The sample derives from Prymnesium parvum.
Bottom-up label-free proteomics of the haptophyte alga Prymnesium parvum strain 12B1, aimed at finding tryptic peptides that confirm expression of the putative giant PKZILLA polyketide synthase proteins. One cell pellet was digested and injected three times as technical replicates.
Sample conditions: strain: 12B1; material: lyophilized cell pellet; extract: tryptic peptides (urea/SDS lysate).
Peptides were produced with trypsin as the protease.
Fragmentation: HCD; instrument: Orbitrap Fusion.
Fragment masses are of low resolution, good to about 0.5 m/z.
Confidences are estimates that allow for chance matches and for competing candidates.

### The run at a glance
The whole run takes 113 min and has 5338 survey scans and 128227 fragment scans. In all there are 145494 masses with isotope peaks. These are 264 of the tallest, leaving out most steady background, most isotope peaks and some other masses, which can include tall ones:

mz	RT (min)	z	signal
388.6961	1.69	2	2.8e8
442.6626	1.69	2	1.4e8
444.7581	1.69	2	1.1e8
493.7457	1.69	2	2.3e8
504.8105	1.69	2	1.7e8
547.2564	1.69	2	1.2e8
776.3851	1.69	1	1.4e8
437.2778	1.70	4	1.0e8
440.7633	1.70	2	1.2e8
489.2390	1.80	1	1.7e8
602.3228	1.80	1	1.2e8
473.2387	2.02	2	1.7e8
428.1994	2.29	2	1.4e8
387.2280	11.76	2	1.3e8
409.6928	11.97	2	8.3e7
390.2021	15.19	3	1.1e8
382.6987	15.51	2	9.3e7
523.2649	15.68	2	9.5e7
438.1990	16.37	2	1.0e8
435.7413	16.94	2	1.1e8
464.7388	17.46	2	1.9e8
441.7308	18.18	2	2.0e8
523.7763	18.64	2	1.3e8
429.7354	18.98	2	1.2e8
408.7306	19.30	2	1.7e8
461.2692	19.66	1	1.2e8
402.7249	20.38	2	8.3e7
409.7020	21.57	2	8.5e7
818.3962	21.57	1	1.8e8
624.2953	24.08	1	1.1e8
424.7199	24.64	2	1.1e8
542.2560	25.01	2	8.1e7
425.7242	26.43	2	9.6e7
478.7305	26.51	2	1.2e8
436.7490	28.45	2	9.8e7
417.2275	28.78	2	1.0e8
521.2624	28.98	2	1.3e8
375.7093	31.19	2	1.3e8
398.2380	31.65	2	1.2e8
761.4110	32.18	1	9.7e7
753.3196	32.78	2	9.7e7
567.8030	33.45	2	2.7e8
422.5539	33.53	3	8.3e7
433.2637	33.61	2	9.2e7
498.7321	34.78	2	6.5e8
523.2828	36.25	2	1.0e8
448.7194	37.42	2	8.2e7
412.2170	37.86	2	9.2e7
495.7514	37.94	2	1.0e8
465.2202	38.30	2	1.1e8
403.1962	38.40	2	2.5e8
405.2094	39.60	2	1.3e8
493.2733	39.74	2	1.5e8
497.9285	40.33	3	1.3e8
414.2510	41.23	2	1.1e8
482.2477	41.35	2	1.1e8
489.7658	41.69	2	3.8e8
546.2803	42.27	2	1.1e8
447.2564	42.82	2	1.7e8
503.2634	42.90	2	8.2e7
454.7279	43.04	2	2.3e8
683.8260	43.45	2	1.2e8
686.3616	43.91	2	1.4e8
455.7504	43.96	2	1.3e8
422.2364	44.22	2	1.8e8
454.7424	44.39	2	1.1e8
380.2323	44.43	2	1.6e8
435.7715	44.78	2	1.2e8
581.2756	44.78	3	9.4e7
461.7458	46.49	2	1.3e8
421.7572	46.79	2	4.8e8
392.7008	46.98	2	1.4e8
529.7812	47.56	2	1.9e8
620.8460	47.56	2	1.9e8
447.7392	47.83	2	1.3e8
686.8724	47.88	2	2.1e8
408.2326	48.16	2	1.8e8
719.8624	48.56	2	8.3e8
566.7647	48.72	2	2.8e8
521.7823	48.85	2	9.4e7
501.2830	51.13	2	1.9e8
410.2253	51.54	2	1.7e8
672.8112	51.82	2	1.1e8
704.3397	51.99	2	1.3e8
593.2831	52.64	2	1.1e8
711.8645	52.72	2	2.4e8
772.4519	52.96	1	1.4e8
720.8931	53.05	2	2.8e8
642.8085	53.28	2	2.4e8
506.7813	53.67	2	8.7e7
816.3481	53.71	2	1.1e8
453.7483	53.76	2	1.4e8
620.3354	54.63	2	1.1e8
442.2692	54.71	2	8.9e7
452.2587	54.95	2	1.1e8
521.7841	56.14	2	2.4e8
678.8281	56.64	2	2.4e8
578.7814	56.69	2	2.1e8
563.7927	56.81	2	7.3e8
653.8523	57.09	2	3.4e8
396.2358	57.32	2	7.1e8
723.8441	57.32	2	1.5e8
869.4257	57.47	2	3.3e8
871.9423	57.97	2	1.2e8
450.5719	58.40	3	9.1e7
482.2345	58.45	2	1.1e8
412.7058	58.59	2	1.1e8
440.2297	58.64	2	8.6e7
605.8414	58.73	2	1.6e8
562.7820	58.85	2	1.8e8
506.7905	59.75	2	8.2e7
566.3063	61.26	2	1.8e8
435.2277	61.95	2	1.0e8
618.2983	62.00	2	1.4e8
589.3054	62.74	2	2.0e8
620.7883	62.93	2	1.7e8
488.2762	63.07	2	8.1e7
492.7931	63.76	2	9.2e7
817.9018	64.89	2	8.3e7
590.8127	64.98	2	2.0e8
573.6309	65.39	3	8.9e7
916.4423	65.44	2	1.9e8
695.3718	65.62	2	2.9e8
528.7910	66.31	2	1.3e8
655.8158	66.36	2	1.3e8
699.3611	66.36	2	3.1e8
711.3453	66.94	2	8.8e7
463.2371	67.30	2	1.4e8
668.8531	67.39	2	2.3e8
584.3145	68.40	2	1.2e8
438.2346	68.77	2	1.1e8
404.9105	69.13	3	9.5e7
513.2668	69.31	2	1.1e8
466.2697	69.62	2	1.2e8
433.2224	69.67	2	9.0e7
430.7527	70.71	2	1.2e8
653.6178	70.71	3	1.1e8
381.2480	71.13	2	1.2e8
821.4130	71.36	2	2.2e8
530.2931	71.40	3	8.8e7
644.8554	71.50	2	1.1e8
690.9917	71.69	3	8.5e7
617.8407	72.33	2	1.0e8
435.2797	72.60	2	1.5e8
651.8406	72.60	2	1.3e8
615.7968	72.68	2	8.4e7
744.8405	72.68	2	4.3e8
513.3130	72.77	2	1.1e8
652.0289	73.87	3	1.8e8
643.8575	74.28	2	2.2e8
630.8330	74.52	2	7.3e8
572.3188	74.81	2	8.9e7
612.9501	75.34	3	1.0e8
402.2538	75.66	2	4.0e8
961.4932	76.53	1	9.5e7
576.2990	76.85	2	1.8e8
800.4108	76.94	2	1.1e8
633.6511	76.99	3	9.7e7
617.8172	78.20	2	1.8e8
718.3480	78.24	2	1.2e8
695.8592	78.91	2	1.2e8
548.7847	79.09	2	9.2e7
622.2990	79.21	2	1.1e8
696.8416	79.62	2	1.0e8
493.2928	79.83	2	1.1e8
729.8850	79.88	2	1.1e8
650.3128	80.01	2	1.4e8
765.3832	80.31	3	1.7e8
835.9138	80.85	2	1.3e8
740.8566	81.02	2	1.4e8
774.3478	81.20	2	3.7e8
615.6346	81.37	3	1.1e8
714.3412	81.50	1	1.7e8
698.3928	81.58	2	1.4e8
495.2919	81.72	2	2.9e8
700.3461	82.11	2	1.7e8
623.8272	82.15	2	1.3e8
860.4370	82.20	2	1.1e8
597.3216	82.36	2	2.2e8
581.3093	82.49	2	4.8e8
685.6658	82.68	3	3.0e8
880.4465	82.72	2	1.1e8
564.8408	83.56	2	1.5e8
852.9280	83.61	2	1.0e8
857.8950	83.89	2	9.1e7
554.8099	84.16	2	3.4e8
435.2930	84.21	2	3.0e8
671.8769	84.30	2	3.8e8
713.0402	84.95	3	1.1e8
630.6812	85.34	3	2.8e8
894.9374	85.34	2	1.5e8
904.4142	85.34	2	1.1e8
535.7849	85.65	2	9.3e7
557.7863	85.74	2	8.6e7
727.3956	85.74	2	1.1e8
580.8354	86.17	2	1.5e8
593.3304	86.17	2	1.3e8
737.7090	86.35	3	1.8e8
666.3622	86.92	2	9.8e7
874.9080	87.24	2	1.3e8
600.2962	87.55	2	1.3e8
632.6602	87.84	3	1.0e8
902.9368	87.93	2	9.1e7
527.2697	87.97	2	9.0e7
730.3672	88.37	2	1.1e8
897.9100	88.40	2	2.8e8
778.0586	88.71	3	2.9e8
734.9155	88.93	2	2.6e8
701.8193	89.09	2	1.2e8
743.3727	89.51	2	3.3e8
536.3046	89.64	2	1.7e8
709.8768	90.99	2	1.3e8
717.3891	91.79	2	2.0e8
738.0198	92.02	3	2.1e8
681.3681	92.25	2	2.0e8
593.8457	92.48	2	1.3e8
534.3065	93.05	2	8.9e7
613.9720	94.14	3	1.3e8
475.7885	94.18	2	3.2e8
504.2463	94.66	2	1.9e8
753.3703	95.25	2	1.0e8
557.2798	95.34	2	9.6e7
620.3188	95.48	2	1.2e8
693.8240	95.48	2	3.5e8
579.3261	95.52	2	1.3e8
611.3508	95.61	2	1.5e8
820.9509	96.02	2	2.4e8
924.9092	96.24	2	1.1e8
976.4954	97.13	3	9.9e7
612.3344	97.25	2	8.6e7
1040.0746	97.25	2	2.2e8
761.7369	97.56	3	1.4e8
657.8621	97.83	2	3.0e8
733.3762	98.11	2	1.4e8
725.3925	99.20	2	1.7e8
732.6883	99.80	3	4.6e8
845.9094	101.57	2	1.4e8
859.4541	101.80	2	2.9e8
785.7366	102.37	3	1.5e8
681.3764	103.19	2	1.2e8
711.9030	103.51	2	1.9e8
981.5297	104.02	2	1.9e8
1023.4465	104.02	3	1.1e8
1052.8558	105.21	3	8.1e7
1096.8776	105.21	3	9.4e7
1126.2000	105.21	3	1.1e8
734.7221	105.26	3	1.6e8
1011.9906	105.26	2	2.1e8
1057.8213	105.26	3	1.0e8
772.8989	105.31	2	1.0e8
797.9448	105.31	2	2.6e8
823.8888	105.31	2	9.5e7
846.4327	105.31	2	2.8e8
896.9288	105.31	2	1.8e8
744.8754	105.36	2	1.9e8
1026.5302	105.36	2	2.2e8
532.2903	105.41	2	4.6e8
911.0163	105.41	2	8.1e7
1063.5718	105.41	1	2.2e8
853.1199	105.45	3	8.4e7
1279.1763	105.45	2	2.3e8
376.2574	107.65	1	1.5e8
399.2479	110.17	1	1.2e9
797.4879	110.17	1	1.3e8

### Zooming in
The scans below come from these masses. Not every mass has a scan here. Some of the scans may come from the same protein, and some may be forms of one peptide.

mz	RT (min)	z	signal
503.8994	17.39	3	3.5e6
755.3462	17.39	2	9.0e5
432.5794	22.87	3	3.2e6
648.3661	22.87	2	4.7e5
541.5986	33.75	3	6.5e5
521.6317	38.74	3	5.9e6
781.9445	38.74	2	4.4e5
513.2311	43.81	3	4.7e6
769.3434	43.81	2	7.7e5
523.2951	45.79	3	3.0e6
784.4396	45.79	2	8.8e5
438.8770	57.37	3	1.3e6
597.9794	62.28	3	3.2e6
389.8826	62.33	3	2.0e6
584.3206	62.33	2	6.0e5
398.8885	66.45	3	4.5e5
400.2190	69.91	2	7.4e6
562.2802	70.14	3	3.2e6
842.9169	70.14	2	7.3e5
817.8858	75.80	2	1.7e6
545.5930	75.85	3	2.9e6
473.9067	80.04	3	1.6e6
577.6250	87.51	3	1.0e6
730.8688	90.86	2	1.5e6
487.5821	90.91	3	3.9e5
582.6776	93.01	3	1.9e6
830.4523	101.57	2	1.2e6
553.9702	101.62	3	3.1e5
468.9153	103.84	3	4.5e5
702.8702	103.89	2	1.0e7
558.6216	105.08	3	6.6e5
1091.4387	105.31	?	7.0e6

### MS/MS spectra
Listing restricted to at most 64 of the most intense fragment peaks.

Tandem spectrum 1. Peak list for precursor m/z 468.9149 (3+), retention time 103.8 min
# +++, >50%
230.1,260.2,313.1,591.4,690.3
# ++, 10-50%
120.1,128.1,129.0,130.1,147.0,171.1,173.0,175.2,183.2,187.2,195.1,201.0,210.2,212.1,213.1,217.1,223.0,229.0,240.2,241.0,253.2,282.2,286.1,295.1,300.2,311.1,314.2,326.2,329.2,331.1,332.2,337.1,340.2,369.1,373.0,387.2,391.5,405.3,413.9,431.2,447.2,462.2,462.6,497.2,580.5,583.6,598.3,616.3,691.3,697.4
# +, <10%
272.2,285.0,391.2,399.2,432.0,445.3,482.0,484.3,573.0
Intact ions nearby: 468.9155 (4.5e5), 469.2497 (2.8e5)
Rank 1: TQTVGEVVEAMIK - secure
Source protein: Uncharacterized protein (AB1Y20_006965, A0AB34J1V7)
Assignments: y1 147.0, b2 230.1, y2 260.2, b3-H2O 313.1, b3 331.1, y3 391.2, y4 462.2, y5 591.4, b6 616.3, y6 690.3, y6 iso1 691.3

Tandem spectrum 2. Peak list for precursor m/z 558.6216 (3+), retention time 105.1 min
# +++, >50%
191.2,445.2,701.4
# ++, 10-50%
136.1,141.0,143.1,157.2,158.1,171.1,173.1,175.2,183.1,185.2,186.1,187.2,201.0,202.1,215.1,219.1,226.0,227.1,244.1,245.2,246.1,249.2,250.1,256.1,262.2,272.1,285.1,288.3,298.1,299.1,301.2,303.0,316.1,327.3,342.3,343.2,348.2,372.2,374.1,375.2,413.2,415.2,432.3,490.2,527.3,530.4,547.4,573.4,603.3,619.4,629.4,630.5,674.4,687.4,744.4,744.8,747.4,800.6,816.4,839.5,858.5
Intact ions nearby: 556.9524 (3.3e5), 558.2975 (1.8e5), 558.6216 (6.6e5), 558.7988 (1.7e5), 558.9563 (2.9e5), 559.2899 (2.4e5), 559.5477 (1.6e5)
Rank 1: AFEAALAAANDALAQAR - secure
Source protein: SecA DEAD-like N-terminal domain-containing protein (AB1Y20_006905, A0AB34IZQ0)
Assignments: y1-H2O 157.2, y1 175.2, a2 191.2, b2 219.1, y2 246.1, b3 348.2, y3 374.1, y4 445.2, b5 490.2, b6 603.3, y6 629.4, y6 iso1 630.5, b7 674.4, y7 744.4, b9 816.4, y8 858.5

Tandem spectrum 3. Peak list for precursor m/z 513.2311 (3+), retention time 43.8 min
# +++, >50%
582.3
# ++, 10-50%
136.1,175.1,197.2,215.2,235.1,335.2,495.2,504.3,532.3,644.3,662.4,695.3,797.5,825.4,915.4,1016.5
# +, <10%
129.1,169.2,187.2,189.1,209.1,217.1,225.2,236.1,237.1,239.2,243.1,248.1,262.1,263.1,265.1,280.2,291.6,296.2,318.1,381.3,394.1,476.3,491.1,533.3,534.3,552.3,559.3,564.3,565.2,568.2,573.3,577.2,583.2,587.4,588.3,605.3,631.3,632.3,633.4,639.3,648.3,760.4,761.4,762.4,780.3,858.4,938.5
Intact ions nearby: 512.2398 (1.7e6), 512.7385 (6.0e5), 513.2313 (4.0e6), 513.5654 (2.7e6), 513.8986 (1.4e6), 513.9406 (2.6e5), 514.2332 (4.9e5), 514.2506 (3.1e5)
Rank 1: ELAAHTGYLSC[Carbamidomethyl]C[Carbamidomethyl]R - secure
Source protein: Guanine nucleotide-binding protein subunit beta (AB1Y20_002127, A0AB34J882)
Assignments: immonium Y 136.1, y1 175.1, a2 215.2, b2-H2O 225.2, b2 243.1, y3++ 248.1, y4++ 291.6, b3-H2O 296.2, y2-NH3 318.1, y2 335.2, y3 495.2, b5-H2O 504.3, y4-H2O 564.3, y4-NH3 565.2, y9-H2O++ 568.2, y9++ 577.2, y4 582.3, y4 iso1 583.2, b6-H2O 605.3, y11++ 648.3, b7-H2O 662.4, y5 695.3, b8-H2O 825.4, y6 858.4, y7 915.4, b9-H2O 938.5, y8 1016.5

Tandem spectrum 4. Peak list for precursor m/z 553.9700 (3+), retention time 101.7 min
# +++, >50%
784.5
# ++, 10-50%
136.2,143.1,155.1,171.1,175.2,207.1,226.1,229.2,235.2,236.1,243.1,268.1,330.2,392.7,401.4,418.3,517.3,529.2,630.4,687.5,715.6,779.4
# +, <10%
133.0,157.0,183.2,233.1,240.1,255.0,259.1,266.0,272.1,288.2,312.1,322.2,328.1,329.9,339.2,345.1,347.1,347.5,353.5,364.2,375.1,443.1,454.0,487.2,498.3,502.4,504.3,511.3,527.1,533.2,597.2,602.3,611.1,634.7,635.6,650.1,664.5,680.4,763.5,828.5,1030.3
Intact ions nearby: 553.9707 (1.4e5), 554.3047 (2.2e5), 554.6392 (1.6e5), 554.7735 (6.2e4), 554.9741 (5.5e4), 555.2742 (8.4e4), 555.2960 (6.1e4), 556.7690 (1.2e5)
Rank 1: SFAQSELLPGIVAATR - secure
Source protein: glutaryl-CoA dehydrogenase (ETF) (AB1Y20_018580, A0AB34JSN5)
Assignments: y1 175.2, a2 207.1, b2 235.2, b3-H2O 288.2, y3-NH3 330.2, y3 347.1, y8++ 392.7, y4 418.3, b9++ 487.2, b5-NH3 504.3, y5 517.3, y6 630.4, y7 687.5, b7 763.5, y8 784.5

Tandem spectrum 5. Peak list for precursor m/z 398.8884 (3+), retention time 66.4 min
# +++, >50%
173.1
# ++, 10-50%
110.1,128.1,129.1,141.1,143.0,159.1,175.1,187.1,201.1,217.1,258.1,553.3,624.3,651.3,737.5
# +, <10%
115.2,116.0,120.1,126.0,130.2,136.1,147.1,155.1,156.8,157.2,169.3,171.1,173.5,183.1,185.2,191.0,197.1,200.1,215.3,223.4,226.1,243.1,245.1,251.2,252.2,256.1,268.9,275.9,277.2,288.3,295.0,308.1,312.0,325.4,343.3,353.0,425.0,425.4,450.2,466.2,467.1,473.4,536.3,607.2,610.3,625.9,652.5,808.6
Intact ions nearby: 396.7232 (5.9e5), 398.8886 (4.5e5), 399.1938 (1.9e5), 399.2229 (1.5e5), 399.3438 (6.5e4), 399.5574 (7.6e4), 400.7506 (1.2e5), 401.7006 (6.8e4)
Rank 1: SIGEALAQLHR - secure
Source protein: Aminoglycoside phosphotransferase domain-containing protein (AB1Y20_002121, A0AB34J719)
Assignments: immonium H 110.1, a2 173.1, y1 175.1, b2 201.1, b3 258.1, y2 312.0, y3 425.4, y4 553.3, y5 624.3, y6 737.5, y7 808.6

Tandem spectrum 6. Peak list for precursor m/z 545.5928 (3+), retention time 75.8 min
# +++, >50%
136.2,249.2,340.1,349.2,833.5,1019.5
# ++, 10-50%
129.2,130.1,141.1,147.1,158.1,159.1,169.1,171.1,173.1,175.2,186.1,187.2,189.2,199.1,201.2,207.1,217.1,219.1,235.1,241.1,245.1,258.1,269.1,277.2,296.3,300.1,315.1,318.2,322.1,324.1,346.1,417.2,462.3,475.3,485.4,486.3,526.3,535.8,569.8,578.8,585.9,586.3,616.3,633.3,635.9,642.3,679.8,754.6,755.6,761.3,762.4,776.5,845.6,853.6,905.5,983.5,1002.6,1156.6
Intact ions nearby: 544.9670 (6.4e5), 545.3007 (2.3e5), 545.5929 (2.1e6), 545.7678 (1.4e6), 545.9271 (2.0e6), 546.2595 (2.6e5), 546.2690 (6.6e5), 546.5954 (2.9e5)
Rank 1: IYAMHWAEGNLSSR - secure
Source protein: Guanine nucleotide-binding protein subunit beta (AB1Y20_002127, A0AB34J882)
Assignments: immonium Y 136.2, y1-NH3 158.1, immonium W 159.1, y1 175.2, a2 249.2, b2 277.2, y3 349.2, y8++ 417.2, y4 462.3, y10-H2O++ 569.8, y10++ 578.8, b5 616.3, y6 633.3, y12++ 679.8, y13++ 761.3, y7 762.4, y8 833.5, b8 1002.6, y9 1019.5, y10 1156.6

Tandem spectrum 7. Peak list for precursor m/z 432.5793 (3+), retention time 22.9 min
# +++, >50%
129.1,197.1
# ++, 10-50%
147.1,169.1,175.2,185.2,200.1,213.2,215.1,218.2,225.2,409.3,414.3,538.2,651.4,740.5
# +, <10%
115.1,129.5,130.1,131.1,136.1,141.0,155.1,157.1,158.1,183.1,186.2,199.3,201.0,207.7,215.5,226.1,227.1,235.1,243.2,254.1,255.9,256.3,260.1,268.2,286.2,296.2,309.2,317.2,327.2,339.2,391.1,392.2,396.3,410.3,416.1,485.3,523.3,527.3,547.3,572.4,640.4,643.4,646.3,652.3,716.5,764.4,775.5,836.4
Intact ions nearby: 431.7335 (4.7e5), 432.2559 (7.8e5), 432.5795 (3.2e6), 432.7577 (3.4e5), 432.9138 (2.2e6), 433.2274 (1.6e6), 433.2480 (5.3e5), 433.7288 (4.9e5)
Rank 1: ELGGAKPASAPVAK - secure
Source protein: Uncharacterized protein (AB1Y20_006965, A0AB34J1V7)
Assignments: y1-H2O 129.1, y1 147.1, y2-H2O 200.1, a2 215.1, y2 218.2, b2-H2O 225.2, b2 243.2, y3 317.2, b4-H2O 339.2, y4-H2O 396.3, y4 414.3, y5 485.3, y12++ 527.3, b6-H2O 538.2, y6 572.4, y7 643.4, y8 740.5

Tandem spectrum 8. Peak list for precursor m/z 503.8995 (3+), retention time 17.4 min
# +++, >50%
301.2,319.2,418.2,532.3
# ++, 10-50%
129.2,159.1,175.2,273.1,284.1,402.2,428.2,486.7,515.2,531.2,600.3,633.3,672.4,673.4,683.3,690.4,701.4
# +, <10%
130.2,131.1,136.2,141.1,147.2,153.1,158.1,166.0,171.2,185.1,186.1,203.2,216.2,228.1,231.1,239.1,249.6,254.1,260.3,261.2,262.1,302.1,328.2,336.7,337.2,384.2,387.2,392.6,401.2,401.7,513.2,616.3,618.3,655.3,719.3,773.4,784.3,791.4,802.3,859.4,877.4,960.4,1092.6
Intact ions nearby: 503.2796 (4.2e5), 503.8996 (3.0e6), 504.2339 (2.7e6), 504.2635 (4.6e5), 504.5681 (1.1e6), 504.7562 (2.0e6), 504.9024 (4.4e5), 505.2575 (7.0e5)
Rank 1: YHTESTTGTNVGSR - secure
Source protein: cellulose 1,4-beta-cellobiosidase (non-reducing end) (AB1Y20_001061, A0AB34K770)
Assignments: immonium Y 136.2, y1-NH3 158.1, y1 175.2, y2 262.1, a2 273.1, b2 301.2, y3 319.2, y7-H2O++ 336.7, b3-H2O 384.2, y8-H2O++ 387.2, y4-NH3 401.2, b7-H2O++ 401.7, b3 402.2, y4 418.2, b4-H2O 513.2, y5-NH3 515.2, b4 531.2, y5 532.3, b5-H2O 600.3, b5 618.3, y6 633.3, y7-H2O 672.4, y7 690.4, b6-H2O 701.4, b6 719.3, y8-H2O 773.4, y8 791.4, b7-H2O 802.3, b8-H2O 859.4, b8 877.4, b9-H2O 960.4, b10 1092.6

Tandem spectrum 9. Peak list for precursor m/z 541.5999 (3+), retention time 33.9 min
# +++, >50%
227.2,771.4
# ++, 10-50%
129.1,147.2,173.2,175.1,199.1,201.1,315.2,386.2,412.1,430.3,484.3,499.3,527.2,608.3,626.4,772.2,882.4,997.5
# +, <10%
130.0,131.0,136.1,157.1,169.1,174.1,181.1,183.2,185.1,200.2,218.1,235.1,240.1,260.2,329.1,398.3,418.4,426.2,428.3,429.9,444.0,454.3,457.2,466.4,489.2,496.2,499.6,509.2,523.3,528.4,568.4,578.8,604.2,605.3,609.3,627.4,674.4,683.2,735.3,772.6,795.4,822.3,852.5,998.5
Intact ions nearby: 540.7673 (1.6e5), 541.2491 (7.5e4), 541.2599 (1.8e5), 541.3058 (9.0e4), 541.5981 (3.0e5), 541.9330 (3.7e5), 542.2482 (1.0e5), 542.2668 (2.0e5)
Rank 1: EKGDPVPEPTEEPAK - secure
Source protein: Nucleolar protein 56 (AB1Y20_023703, A0AB34JFG4)
Assignments: y1 147.2, y2-NH3 201.1, y2 218.1, b2-H2O 240.1, y3 or b3 315.2, y7++ 386.2, b4 430.3, y9++ 499.6, b5-H2O 509.2, b5 527.2, b6-H2O 608.3, b6 626.4, b6 iso1 627.4, y6 674.4, y7 771.4, y7 iso1 772.2, b8 852.5, y9 997.5, y9 iso1 998.5

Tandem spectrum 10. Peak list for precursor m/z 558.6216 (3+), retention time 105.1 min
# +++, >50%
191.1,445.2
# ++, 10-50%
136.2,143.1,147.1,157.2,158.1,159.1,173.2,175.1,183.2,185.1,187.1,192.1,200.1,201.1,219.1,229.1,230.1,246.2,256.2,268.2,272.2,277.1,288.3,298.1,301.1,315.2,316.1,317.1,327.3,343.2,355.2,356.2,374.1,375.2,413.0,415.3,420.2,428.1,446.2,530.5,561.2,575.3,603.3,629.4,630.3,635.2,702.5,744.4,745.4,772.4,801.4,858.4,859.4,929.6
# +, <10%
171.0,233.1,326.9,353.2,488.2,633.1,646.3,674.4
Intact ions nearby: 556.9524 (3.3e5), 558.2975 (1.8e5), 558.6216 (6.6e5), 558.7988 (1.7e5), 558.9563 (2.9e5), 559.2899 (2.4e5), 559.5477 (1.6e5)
Same precursor as scan 2 and at about the same time. Shared peaks include scan 2's b6, y1, y2, y3, y4, y6, y7 and y8.
Rank 1: AFEAALAAANDALAQAR - secure
Source protein: SecA DEAD-like N-terminal domain-containing protein (AB1Y20_006905, A0AB34IZQ0)
Assignments: y1 175.1, a2 191.1, b2-H2O 201.1, b2 219.1, y2-NH3 229.1, y2 246.2, y6++ 315.2, y3-H2O 356.2, y3 374.1, y4-NH3 428.1, y4 445.2, a6 575.3, b6 603.3, y6 629.4, a7 646.3, y7 744.4, b8 745.4, y8 858.4

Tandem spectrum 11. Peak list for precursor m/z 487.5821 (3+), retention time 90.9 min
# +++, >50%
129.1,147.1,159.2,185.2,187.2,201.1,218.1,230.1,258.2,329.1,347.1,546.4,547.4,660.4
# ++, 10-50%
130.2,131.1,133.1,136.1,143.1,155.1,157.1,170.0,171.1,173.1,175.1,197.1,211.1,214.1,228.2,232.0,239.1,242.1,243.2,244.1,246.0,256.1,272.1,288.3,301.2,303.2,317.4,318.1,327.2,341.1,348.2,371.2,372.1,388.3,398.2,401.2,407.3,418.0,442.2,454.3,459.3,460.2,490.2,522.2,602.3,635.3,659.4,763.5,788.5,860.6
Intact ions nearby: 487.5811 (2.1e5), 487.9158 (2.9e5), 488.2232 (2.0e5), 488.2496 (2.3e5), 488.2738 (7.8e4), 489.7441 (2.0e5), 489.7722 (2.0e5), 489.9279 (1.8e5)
Rank 1: AC[Carbamidomethyl]DAALAELSAAVAK - secure
Source protein: Uncharacterized protein (AB1Y20_006965, A0AB34J1V7)
Assignments: y1-H2O 129.1, y1 147.1, y3++ 159.2, b2-H2O 214.1, y2 218.1, b2 232.0, y3 317.4, b3-H2O 329.1, b3 347.1, y4 388.3, y5 459.3, y11++ 522.2, y6 546.4, b6 602.3, y7 659.4, y8 788.5

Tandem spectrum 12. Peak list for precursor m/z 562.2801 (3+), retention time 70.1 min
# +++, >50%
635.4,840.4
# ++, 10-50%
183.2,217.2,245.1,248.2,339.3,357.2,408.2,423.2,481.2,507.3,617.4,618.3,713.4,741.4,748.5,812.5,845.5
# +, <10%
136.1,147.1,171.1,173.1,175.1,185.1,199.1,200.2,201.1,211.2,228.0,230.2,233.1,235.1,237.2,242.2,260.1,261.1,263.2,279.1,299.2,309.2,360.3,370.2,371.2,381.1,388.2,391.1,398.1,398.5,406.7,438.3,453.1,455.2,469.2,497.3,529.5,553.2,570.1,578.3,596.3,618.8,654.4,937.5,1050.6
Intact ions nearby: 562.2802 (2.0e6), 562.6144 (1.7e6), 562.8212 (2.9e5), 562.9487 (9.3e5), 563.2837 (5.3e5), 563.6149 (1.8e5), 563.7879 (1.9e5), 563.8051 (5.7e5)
Rank 1: DEVHPYVPIQVC[Carbamidomethyl]TK - secure
Source protein: cellulose 1,4-beta-cellobiosidase (non-reducing end) (AB1Y20_001061, A0AB34K770)
Assignments: immonium Y 136.1, y1 147.1, a2 217.2, y2-H2O 230.2, b2 245.1, y2 248.2, b6++ 371.2, y3 408.2, y7++ 423.2, b8++ 469.2, b4 481.2, y4 507.3, b5 578.3, y5-H2O 617.4, y5-NH3 618.3, y5 635.4, a6 713.4, b6 741.4, y6 748.5, b7 840.4, y7 845.5, b8 937.5, b9 1050.6

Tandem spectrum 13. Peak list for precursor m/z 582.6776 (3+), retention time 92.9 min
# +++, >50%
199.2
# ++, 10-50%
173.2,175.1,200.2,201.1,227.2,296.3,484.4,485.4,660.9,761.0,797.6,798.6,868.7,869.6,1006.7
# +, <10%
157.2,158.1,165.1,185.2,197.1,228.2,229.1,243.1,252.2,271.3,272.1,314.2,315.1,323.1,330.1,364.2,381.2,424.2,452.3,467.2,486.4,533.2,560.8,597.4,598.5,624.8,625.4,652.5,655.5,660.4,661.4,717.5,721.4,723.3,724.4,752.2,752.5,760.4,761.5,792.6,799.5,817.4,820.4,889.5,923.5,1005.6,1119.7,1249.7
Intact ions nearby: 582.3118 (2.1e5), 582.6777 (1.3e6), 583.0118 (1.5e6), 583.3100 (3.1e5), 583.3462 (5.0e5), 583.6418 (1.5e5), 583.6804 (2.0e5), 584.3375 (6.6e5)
Rank 1: LLSLAENHASILPVIR - secure
Source protein: Phosphatase PP2A regulatory subunit A/Splicing factor 3B subunit 1-like HEAT repeat domain-containing protein (AB1Y20_015102, A0AB34K1J9)
Assignments: y1-H2O 157.2, y1 175.1, a2 199.2, b2 227.2, y2-NH3 271.3, b3-H2O 296.3, b3 314.2, y4 484.4, y4 iso1 485.4, y5 597.4, y12++ 660.4, b14-NH3++ or b14-H2O++ 721.4, y7 797.6, y8 868.7, y9 1005.6, y10 1119.7

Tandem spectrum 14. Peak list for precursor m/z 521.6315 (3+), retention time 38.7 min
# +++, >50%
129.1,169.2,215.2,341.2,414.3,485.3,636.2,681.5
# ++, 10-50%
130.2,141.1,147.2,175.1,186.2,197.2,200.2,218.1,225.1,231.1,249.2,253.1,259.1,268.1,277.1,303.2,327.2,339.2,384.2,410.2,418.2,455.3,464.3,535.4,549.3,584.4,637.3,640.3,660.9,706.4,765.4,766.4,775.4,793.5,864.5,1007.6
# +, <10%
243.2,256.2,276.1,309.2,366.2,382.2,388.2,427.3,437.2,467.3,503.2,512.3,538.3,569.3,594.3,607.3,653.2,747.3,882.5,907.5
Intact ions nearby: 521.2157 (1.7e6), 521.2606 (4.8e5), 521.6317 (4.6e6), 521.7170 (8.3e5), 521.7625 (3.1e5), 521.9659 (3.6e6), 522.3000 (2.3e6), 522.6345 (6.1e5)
Rank 1: ELGGAKPASAPVAPVAK - secure
Source protein: Uncharacterized protein (AB1Y20_006965, A0AB34J1V7)
Assignments: y1-H2O 129.1, y1 147.2, y2-H2O 200.2, a2 215.2, y2 218.1, b2-H2O 225.1, b2 243.2, b7++ 327.2, b4-H2O 339.2, y7++ 341.2, b5-H2O 410.2, y4 414.3, y5-H2O 467.3, y5 485.3, b6-H2O 538.3, y6 584.4, y15++ 660.9, y7 681.5, b8-H2O 706.4, b9-H2O 793.5, b10-H2O 864.5, b10 882.5, y11 1007.6

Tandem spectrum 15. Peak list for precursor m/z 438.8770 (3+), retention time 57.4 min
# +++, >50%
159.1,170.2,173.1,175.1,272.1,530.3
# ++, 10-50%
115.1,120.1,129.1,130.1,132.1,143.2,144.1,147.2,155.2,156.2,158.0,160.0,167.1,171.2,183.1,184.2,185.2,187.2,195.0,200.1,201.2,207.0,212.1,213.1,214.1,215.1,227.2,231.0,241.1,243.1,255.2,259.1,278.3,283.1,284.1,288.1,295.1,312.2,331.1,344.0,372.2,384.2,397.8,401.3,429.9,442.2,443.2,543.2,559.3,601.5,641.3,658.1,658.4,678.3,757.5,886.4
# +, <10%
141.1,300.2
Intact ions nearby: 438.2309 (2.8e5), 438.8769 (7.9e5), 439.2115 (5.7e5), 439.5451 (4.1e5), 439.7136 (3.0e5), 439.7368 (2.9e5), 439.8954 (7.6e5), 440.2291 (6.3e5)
Rank 1: WIEEVQSMHR - secure
Source protein: Uncharacterized protein (AB1Y20_006965, A0AB34J1V7)
Assignments: immonium W 159.1, y1 175.1, a2 272.1, y2-NH3 295.1, b2 300.2, y2 312.2, b6-H2O++ 384.2, a3 401.3, y4 530.3, y5 658.4, y6 757.5, y7 886.4

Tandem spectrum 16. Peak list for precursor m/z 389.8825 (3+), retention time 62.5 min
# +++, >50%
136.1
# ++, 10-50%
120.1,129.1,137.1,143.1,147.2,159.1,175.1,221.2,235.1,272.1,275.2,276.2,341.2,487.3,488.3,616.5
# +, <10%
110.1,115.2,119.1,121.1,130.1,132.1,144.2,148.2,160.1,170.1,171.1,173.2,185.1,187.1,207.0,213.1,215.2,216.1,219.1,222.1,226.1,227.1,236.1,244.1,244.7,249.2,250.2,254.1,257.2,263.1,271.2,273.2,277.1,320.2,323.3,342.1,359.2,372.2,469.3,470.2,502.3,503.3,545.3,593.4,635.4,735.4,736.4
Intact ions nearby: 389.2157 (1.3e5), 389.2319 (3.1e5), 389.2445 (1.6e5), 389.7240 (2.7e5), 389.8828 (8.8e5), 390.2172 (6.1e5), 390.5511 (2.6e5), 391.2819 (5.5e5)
Rank 1: VYGITFPDKK - secure
Source protein: Probable threonine--tRNA ligase, cytoplasmic (AB1Y20_004623, A0AB34IZL9)
Assignments: immonium F 120.1, y1-H2O 129.1, immonium Y 136.1, y1 147.2, a2 235.1, y4++ 244.1, b2 263.1, y2 275.2, b3 320.2, b6++ 341.2, y4 487.3, y6 735.4

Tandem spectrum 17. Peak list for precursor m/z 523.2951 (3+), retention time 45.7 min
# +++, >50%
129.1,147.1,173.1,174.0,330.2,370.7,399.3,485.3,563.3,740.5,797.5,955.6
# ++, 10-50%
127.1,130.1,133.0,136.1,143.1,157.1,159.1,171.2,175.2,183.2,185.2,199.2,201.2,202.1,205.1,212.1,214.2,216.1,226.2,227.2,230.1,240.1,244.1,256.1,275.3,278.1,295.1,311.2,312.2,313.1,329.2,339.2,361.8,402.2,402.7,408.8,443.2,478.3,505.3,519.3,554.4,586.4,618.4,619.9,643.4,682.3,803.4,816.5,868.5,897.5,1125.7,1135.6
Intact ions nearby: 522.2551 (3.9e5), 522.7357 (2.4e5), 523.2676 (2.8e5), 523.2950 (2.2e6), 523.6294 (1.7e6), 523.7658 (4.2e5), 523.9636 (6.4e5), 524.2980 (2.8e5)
Rank 1: NSQIGLSAGPGTPIKK - secure
Source protein: Tr-type G domain-containing protein (AB1Y20_006894, A0AB34J1P2)
Assignments: y1-H2O 129.1, y1 147.1, a2 174.0, b2-NH3 185.2, b2 202.1, y2 275.3, b3-H2O 312.2, b3-NH3 313.1, b3 330.2, y8++ 399.3, b4 443.2, y10++ 478.3, y4 485.3, y12-H2O++ 554.4, y12++ 563.3, y5 586.4, y13++ 619.9, y6 643.4, b7-H2O 682.3, y7 740.5, y8 797.5, y9 868.5, y10 955.6, y12 1125.7

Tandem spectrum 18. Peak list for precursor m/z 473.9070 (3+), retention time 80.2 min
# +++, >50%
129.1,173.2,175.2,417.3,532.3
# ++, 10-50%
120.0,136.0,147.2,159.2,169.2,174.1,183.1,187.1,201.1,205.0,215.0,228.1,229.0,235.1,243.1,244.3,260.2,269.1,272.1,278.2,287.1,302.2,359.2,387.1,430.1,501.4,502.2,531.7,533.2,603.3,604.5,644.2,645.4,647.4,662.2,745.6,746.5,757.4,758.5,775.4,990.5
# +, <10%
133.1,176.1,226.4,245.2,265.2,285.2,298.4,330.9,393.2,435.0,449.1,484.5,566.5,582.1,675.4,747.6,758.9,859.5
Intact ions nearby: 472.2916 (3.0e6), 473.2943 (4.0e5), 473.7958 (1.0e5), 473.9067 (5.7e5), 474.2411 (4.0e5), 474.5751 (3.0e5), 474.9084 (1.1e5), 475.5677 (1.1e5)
Rank 1: DADKMTLLDIER - secure
Source protein: dihydrolipoyllysine-residue succinyltransferase (AB1Y20_022056, A0AB34JFR1)
Assignments: a2 159.2, y1 175.2, b2 187.1, y2-NH3 287.1, b3 302.2, y3 417.3, b4 or y7++ 430.1, y4 532.3, y4 iso1 533.2, y5 645.4, b6 662.2, y6 758.5, b7 775.4, y7 859.5, y8 990.5

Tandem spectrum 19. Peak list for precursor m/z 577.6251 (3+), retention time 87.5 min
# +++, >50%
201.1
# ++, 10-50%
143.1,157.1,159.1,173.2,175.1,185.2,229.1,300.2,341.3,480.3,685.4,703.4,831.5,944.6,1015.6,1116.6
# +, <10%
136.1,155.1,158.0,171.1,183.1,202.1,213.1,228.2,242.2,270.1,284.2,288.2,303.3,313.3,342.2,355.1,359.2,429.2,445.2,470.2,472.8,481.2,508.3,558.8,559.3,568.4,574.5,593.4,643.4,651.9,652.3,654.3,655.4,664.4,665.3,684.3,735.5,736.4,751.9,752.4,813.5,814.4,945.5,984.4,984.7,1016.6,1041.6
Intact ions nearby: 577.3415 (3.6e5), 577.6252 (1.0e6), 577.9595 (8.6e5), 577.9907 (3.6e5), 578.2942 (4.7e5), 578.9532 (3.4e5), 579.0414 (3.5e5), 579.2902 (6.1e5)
Rank 1: DLAEWTALQEEAAKR - secure
Source protein: Probable threonine--tRNA ligase, cytoplasmic (AB1Y20_004623, A0AB34IZL9)
Assignments: y1-H2O 157.1, immonium W 159.1, y1 175.1, a2 201.1, b2 229.1, b3 300.2, y2 303.3, b4 429.2, y8++ 472.8, y9++ 508.3, y10++ 558.8, y5 574.5, y11++ 651.9, y6-H2O 685.4, y6 703.4, y13++ 751.9, y7-H2O 813.5, y7-NH3 814.4, y7 831.5, y8 944.6, y8 iso1 945.5, y9 1015.6, y9 iso1 1016.6, y10 1116.6

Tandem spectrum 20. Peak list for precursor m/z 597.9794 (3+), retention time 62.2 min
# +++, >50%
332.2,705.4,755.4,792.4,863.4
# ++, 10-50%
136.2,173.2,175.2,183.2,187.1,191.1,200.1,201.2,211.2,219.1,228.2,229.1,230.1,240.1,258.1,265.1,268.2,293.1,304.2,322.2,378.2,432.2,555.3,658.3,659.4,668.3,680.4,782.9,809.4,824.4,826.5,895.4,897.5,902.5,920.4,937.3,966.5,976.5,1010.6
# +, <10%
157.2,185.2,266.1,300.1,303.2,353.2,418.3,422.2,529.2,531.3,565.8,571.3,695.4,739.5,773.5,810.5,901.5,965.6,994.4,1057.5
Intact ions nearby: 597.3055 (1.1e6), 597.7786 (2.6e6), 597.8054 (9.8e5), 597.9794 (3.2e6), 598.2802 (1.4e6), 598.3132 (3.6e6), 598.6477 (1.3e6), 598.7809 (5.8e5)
Rank 1: LNPLSEQLAAPSATHSR - secure
Source protein: Probable threonine--tRNA ligase, cytoplasmic (AB1Y20_004623, A0AB34IZL9)
Assignments: y1 175.2, a2 or y3++ 200.1, b2 228.2, y9+++ 300.1, y7++ 378.2, y5 571.3, y6 658.3, y7 755.4, y15++ 782.9, y8 826.5, b8 895.4, y9 897.5, b9 966.5, y10 1010.6

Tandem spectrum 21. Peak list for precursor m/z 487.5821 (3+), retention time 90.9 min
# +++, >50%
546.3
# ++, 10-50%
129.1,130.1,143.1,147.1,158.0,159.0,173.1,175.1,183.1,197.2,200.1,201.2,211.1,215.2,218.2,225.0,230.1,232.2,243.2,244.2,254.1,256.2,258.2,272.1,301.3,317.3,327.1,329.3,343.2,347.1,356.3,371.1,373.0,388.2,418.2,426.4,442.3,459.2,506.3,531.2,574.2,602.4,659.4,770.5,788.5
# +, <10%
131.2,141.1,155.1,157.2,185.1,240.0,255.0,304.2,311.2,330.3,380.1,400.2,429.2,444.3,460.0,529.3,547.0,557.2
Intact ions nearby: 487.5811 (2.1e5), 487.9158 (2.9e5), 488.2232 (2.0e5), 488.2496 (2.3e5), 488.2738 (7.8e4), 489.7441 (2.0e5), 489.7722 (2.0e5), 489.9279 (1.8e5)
The same precursor as scan 11 and at about the same time. Recurring here: scan 11's y1, y2, y3, y4, y5, y6, y7 and y8.
Rank 1: AC[Carbamidomethyl]DAALAELSAAVAK - secure
Source protein: Uncharacterized protein (AB1Y20_006965, A0AB34J1V7)
Assignments: y1-H2O 129.1, y1 147.1, y2-H2O 200.1, y2 218.2, y5++ 230.1, b2 232.2, y3 317.3, b3 347.1, y4 388.2, b4 418.2, y5-NH3 442.3, y5 459.2, y6-NH3 529.3, y6 546.3, y7 659.4, y8 788.5

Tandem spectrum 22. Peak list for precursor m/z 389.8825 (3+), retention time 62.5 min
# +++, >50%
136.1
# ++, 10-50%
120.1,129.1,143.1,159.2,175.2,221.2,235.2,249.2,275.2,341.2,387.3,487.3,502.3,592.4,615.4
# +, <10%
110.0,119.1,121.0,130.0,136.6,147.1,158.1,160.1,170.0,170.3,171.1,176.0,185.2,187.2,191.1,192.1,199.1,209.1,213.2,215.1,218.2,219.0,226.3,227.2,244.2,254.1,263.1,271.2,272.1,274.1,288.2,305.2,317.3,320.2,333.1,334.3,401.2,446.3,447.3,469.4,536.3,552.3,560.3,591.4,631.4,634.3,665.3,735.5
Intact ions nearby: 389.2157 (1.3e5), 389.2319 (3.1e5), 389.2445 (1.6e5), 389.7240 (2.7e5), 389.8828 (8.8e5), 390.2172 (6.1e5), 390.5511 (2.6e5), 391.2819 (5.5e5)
Same precursor as scan 16 and at about the same time. The peaks in common include scan 16's b2, b3, b6++, y1, y2, y4 and y6.
Rank 1: VYGITFPDKK - secure
Source protein: Probable threonine--tRNA ligase, cytoplasmic (AB1Y20_004623, A0AB34IZL9)
Assignments: immonium F 120.1, y1-H2O 129.1, immonium Y 136.1, y1 147.1, a2 235.2, b2 263.1, y2 275.2, b3 320.2, b6++ 341.2, y4 487.3, b9-H2O++ 502.3, y5 634.3, y6 735.5

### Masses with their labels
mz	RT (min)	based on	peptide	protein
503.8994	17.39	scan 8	YHTESTTGTNVGSR	cellulose 1,4-beta-cellobiosidase (non-reducing end) (A0AB34K770)
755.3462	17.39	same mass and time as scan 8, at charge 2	YHTESTTGTNVGSR	cellulose 1,4-beta-cellobiosidase (non-reducing end) (A0AB34K770)
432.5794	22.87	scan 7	ELGGAKPASAPVAK	Uncharacterized protein (A0AB34J1V7)
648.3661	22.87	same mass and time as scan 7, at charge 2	ELGGAKPASAPVAK	Uncharacterized protein (A0AB34J1V7)
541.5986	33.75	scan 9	EKGDPVPEPTEEPAK	Nucleolar protein 56 (A0AB34JFG4)
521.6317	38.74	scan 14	ELGGAKPASAPVAPVAK	Uncharacterized protein (A0AB34J1V7)
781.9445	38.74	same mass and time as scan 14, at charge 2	ELGGAKPASAPVAPVAK	Uncharacterized protein (A0AB34J1V7)
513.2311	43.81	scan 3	ELAAHTGYLSC[Carbamidomethyl]C[Carbamidomethyl]R	Guanine nucleotide-binding protein subunit beta (A0AB34J882)
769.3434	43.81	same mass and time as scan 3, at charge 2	ELAAHTGYLSC[Carbamidomethyl]C[Carbamidomethyl]R	Guanine nucleotide-binding protein subunit beta (A0AB34J882)
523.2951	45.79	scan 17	NSQIGLSAGPGTPIKK	Tr-type G domain-containing protein (A0AB34J1P2)
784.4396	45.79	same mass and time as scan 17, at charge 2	NSQIGLSAGPGTPIKK	Tr-type G domain-containing protein (A0AB34J1P2)
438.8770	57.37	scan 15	WIEEVQSMHR	Uncharacterized protein (A0AB34J1V7)
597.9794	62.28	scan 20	LNPLSEQLAAPSATHSR	Probable threonine--tRNA ligase, cytoplasmic (A0AB34IZL9)
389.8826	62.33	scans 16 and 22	VYGITFPDKK	Probable threonine--tRNA ligase, cytoplasmic (A0AB34IZL9)
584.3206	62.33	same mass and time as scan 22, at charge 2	VYGITFPDKK	Probable threonine--tRNA ligase, cytoplasmic (A0AB34IZL9)
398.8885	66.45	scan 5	SIGEALAQLHR	Aminoglycoside phosphotransferase domain-containing protein (A0AB34J719)
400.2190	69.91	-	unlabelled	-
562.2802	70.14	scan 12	DEVHPYVPIQVC[Carbamidomethyl]TK	cellulose 1,4-beta-cellobiosidase (non-reducing end) (A0AB34K770)
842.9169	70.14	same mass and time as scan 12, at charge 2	DEVHPYVPIQVC[Carbamidomethyl]TK	cellulose 1,4-beta-cellobiosidase (non-reducing end) (A0AB34K770)
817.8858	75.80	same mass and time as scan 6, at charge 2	IYAMHWAEGNLSSR	Guanine nucleotide-binding protein subunit beta (A0AB34J882)
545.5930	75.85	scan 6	IYAMHWAEGNLSSR	Guanine nucleotide-binding protein subunit beta (A0AB34J882)
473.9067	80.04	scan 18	DADKMTLLDIER	dihydrolipoyllysine-residue succinyltransferase (A0AB34JFR1)
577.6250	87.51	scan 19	DLAEWTALQEEAAKR	Probable threonine--tRNA ligase, cytoplasmic (A0AB34IZL9)
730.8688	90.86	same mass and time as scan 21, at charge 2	AC[Carbamidomethyl]DAALAELSAAVAK	Uncharacterized protein (A0AB34J1V7)
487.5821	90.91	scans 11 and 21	AC[Carbamidomethyl]DAALAELSAAVAK	Uncharacterized protein (A0AB34J1V7)
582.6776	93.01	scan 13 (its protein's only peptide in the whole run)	LLSLAENHASILPVIR	Phosphatase PP2A regulatory subunit A/Splicing factor 3B subunit 1-like HEAT repeat domain-containing protein (A0AB34K1J9) (rests on one peptide)
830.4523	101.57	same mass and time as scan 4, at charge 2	SFAQSELLPGIVAATR	glutaryl-CoA dehydrogenase (ETF) (A0AB34JSN5)
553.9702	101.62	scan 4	SFAQSELLPGIVAATR	glutaryl-CoA dehydrogenase (ETF) (A0AB34JSN5)
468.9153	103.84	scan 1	TQTVGEVVEAMIK	Uncharacterized protein (A0AB34J1V7)
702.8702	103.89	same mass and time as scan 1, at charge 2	TQTVGEVVEAMIK	Uncharacterized protein (A0AB34J1V7)
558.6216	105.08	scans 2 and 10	AFEAALAAANDALAQAR	SecA DEAD-like N-terminal domain-containing protein (A0AB34IZQ0)
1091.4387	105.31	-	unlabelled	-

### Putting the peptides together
- Scans 1, 7, 11, 14, 15 and 21: 5 peptides of Uncharacterized protein (AB1Y20_006965, A0AB34J1V7). These scans cover residues 579-593, 951-960, 1232-1244, 1462-1478 and 1694-1707 of its 2586 residues.
- Scans 3 and 6: 2 peptides of Guanine nucleotide-binding protein subunit beta (AB1Y20_002127, A0AB34J882). These scans cover residues 51-64 and 134-146 of its 336 residues.
- Scans 8 and 12: 2 peptides of cellulose 1,4-beta-cellobiosidase (non-reducing end) (AB1Y20_001061, A0AB34K770). These scans cover residues 24-37 and 123-136 of its 553 residues.
- Scans 16, 19, 20 and 22: 3 peptides of Probable threonine--tRNA ligase, cytoplasmic (AB1Y20_004623, A0AB34IZL9). These scans cover residues 18-34 and 335-359 of its 762 residues.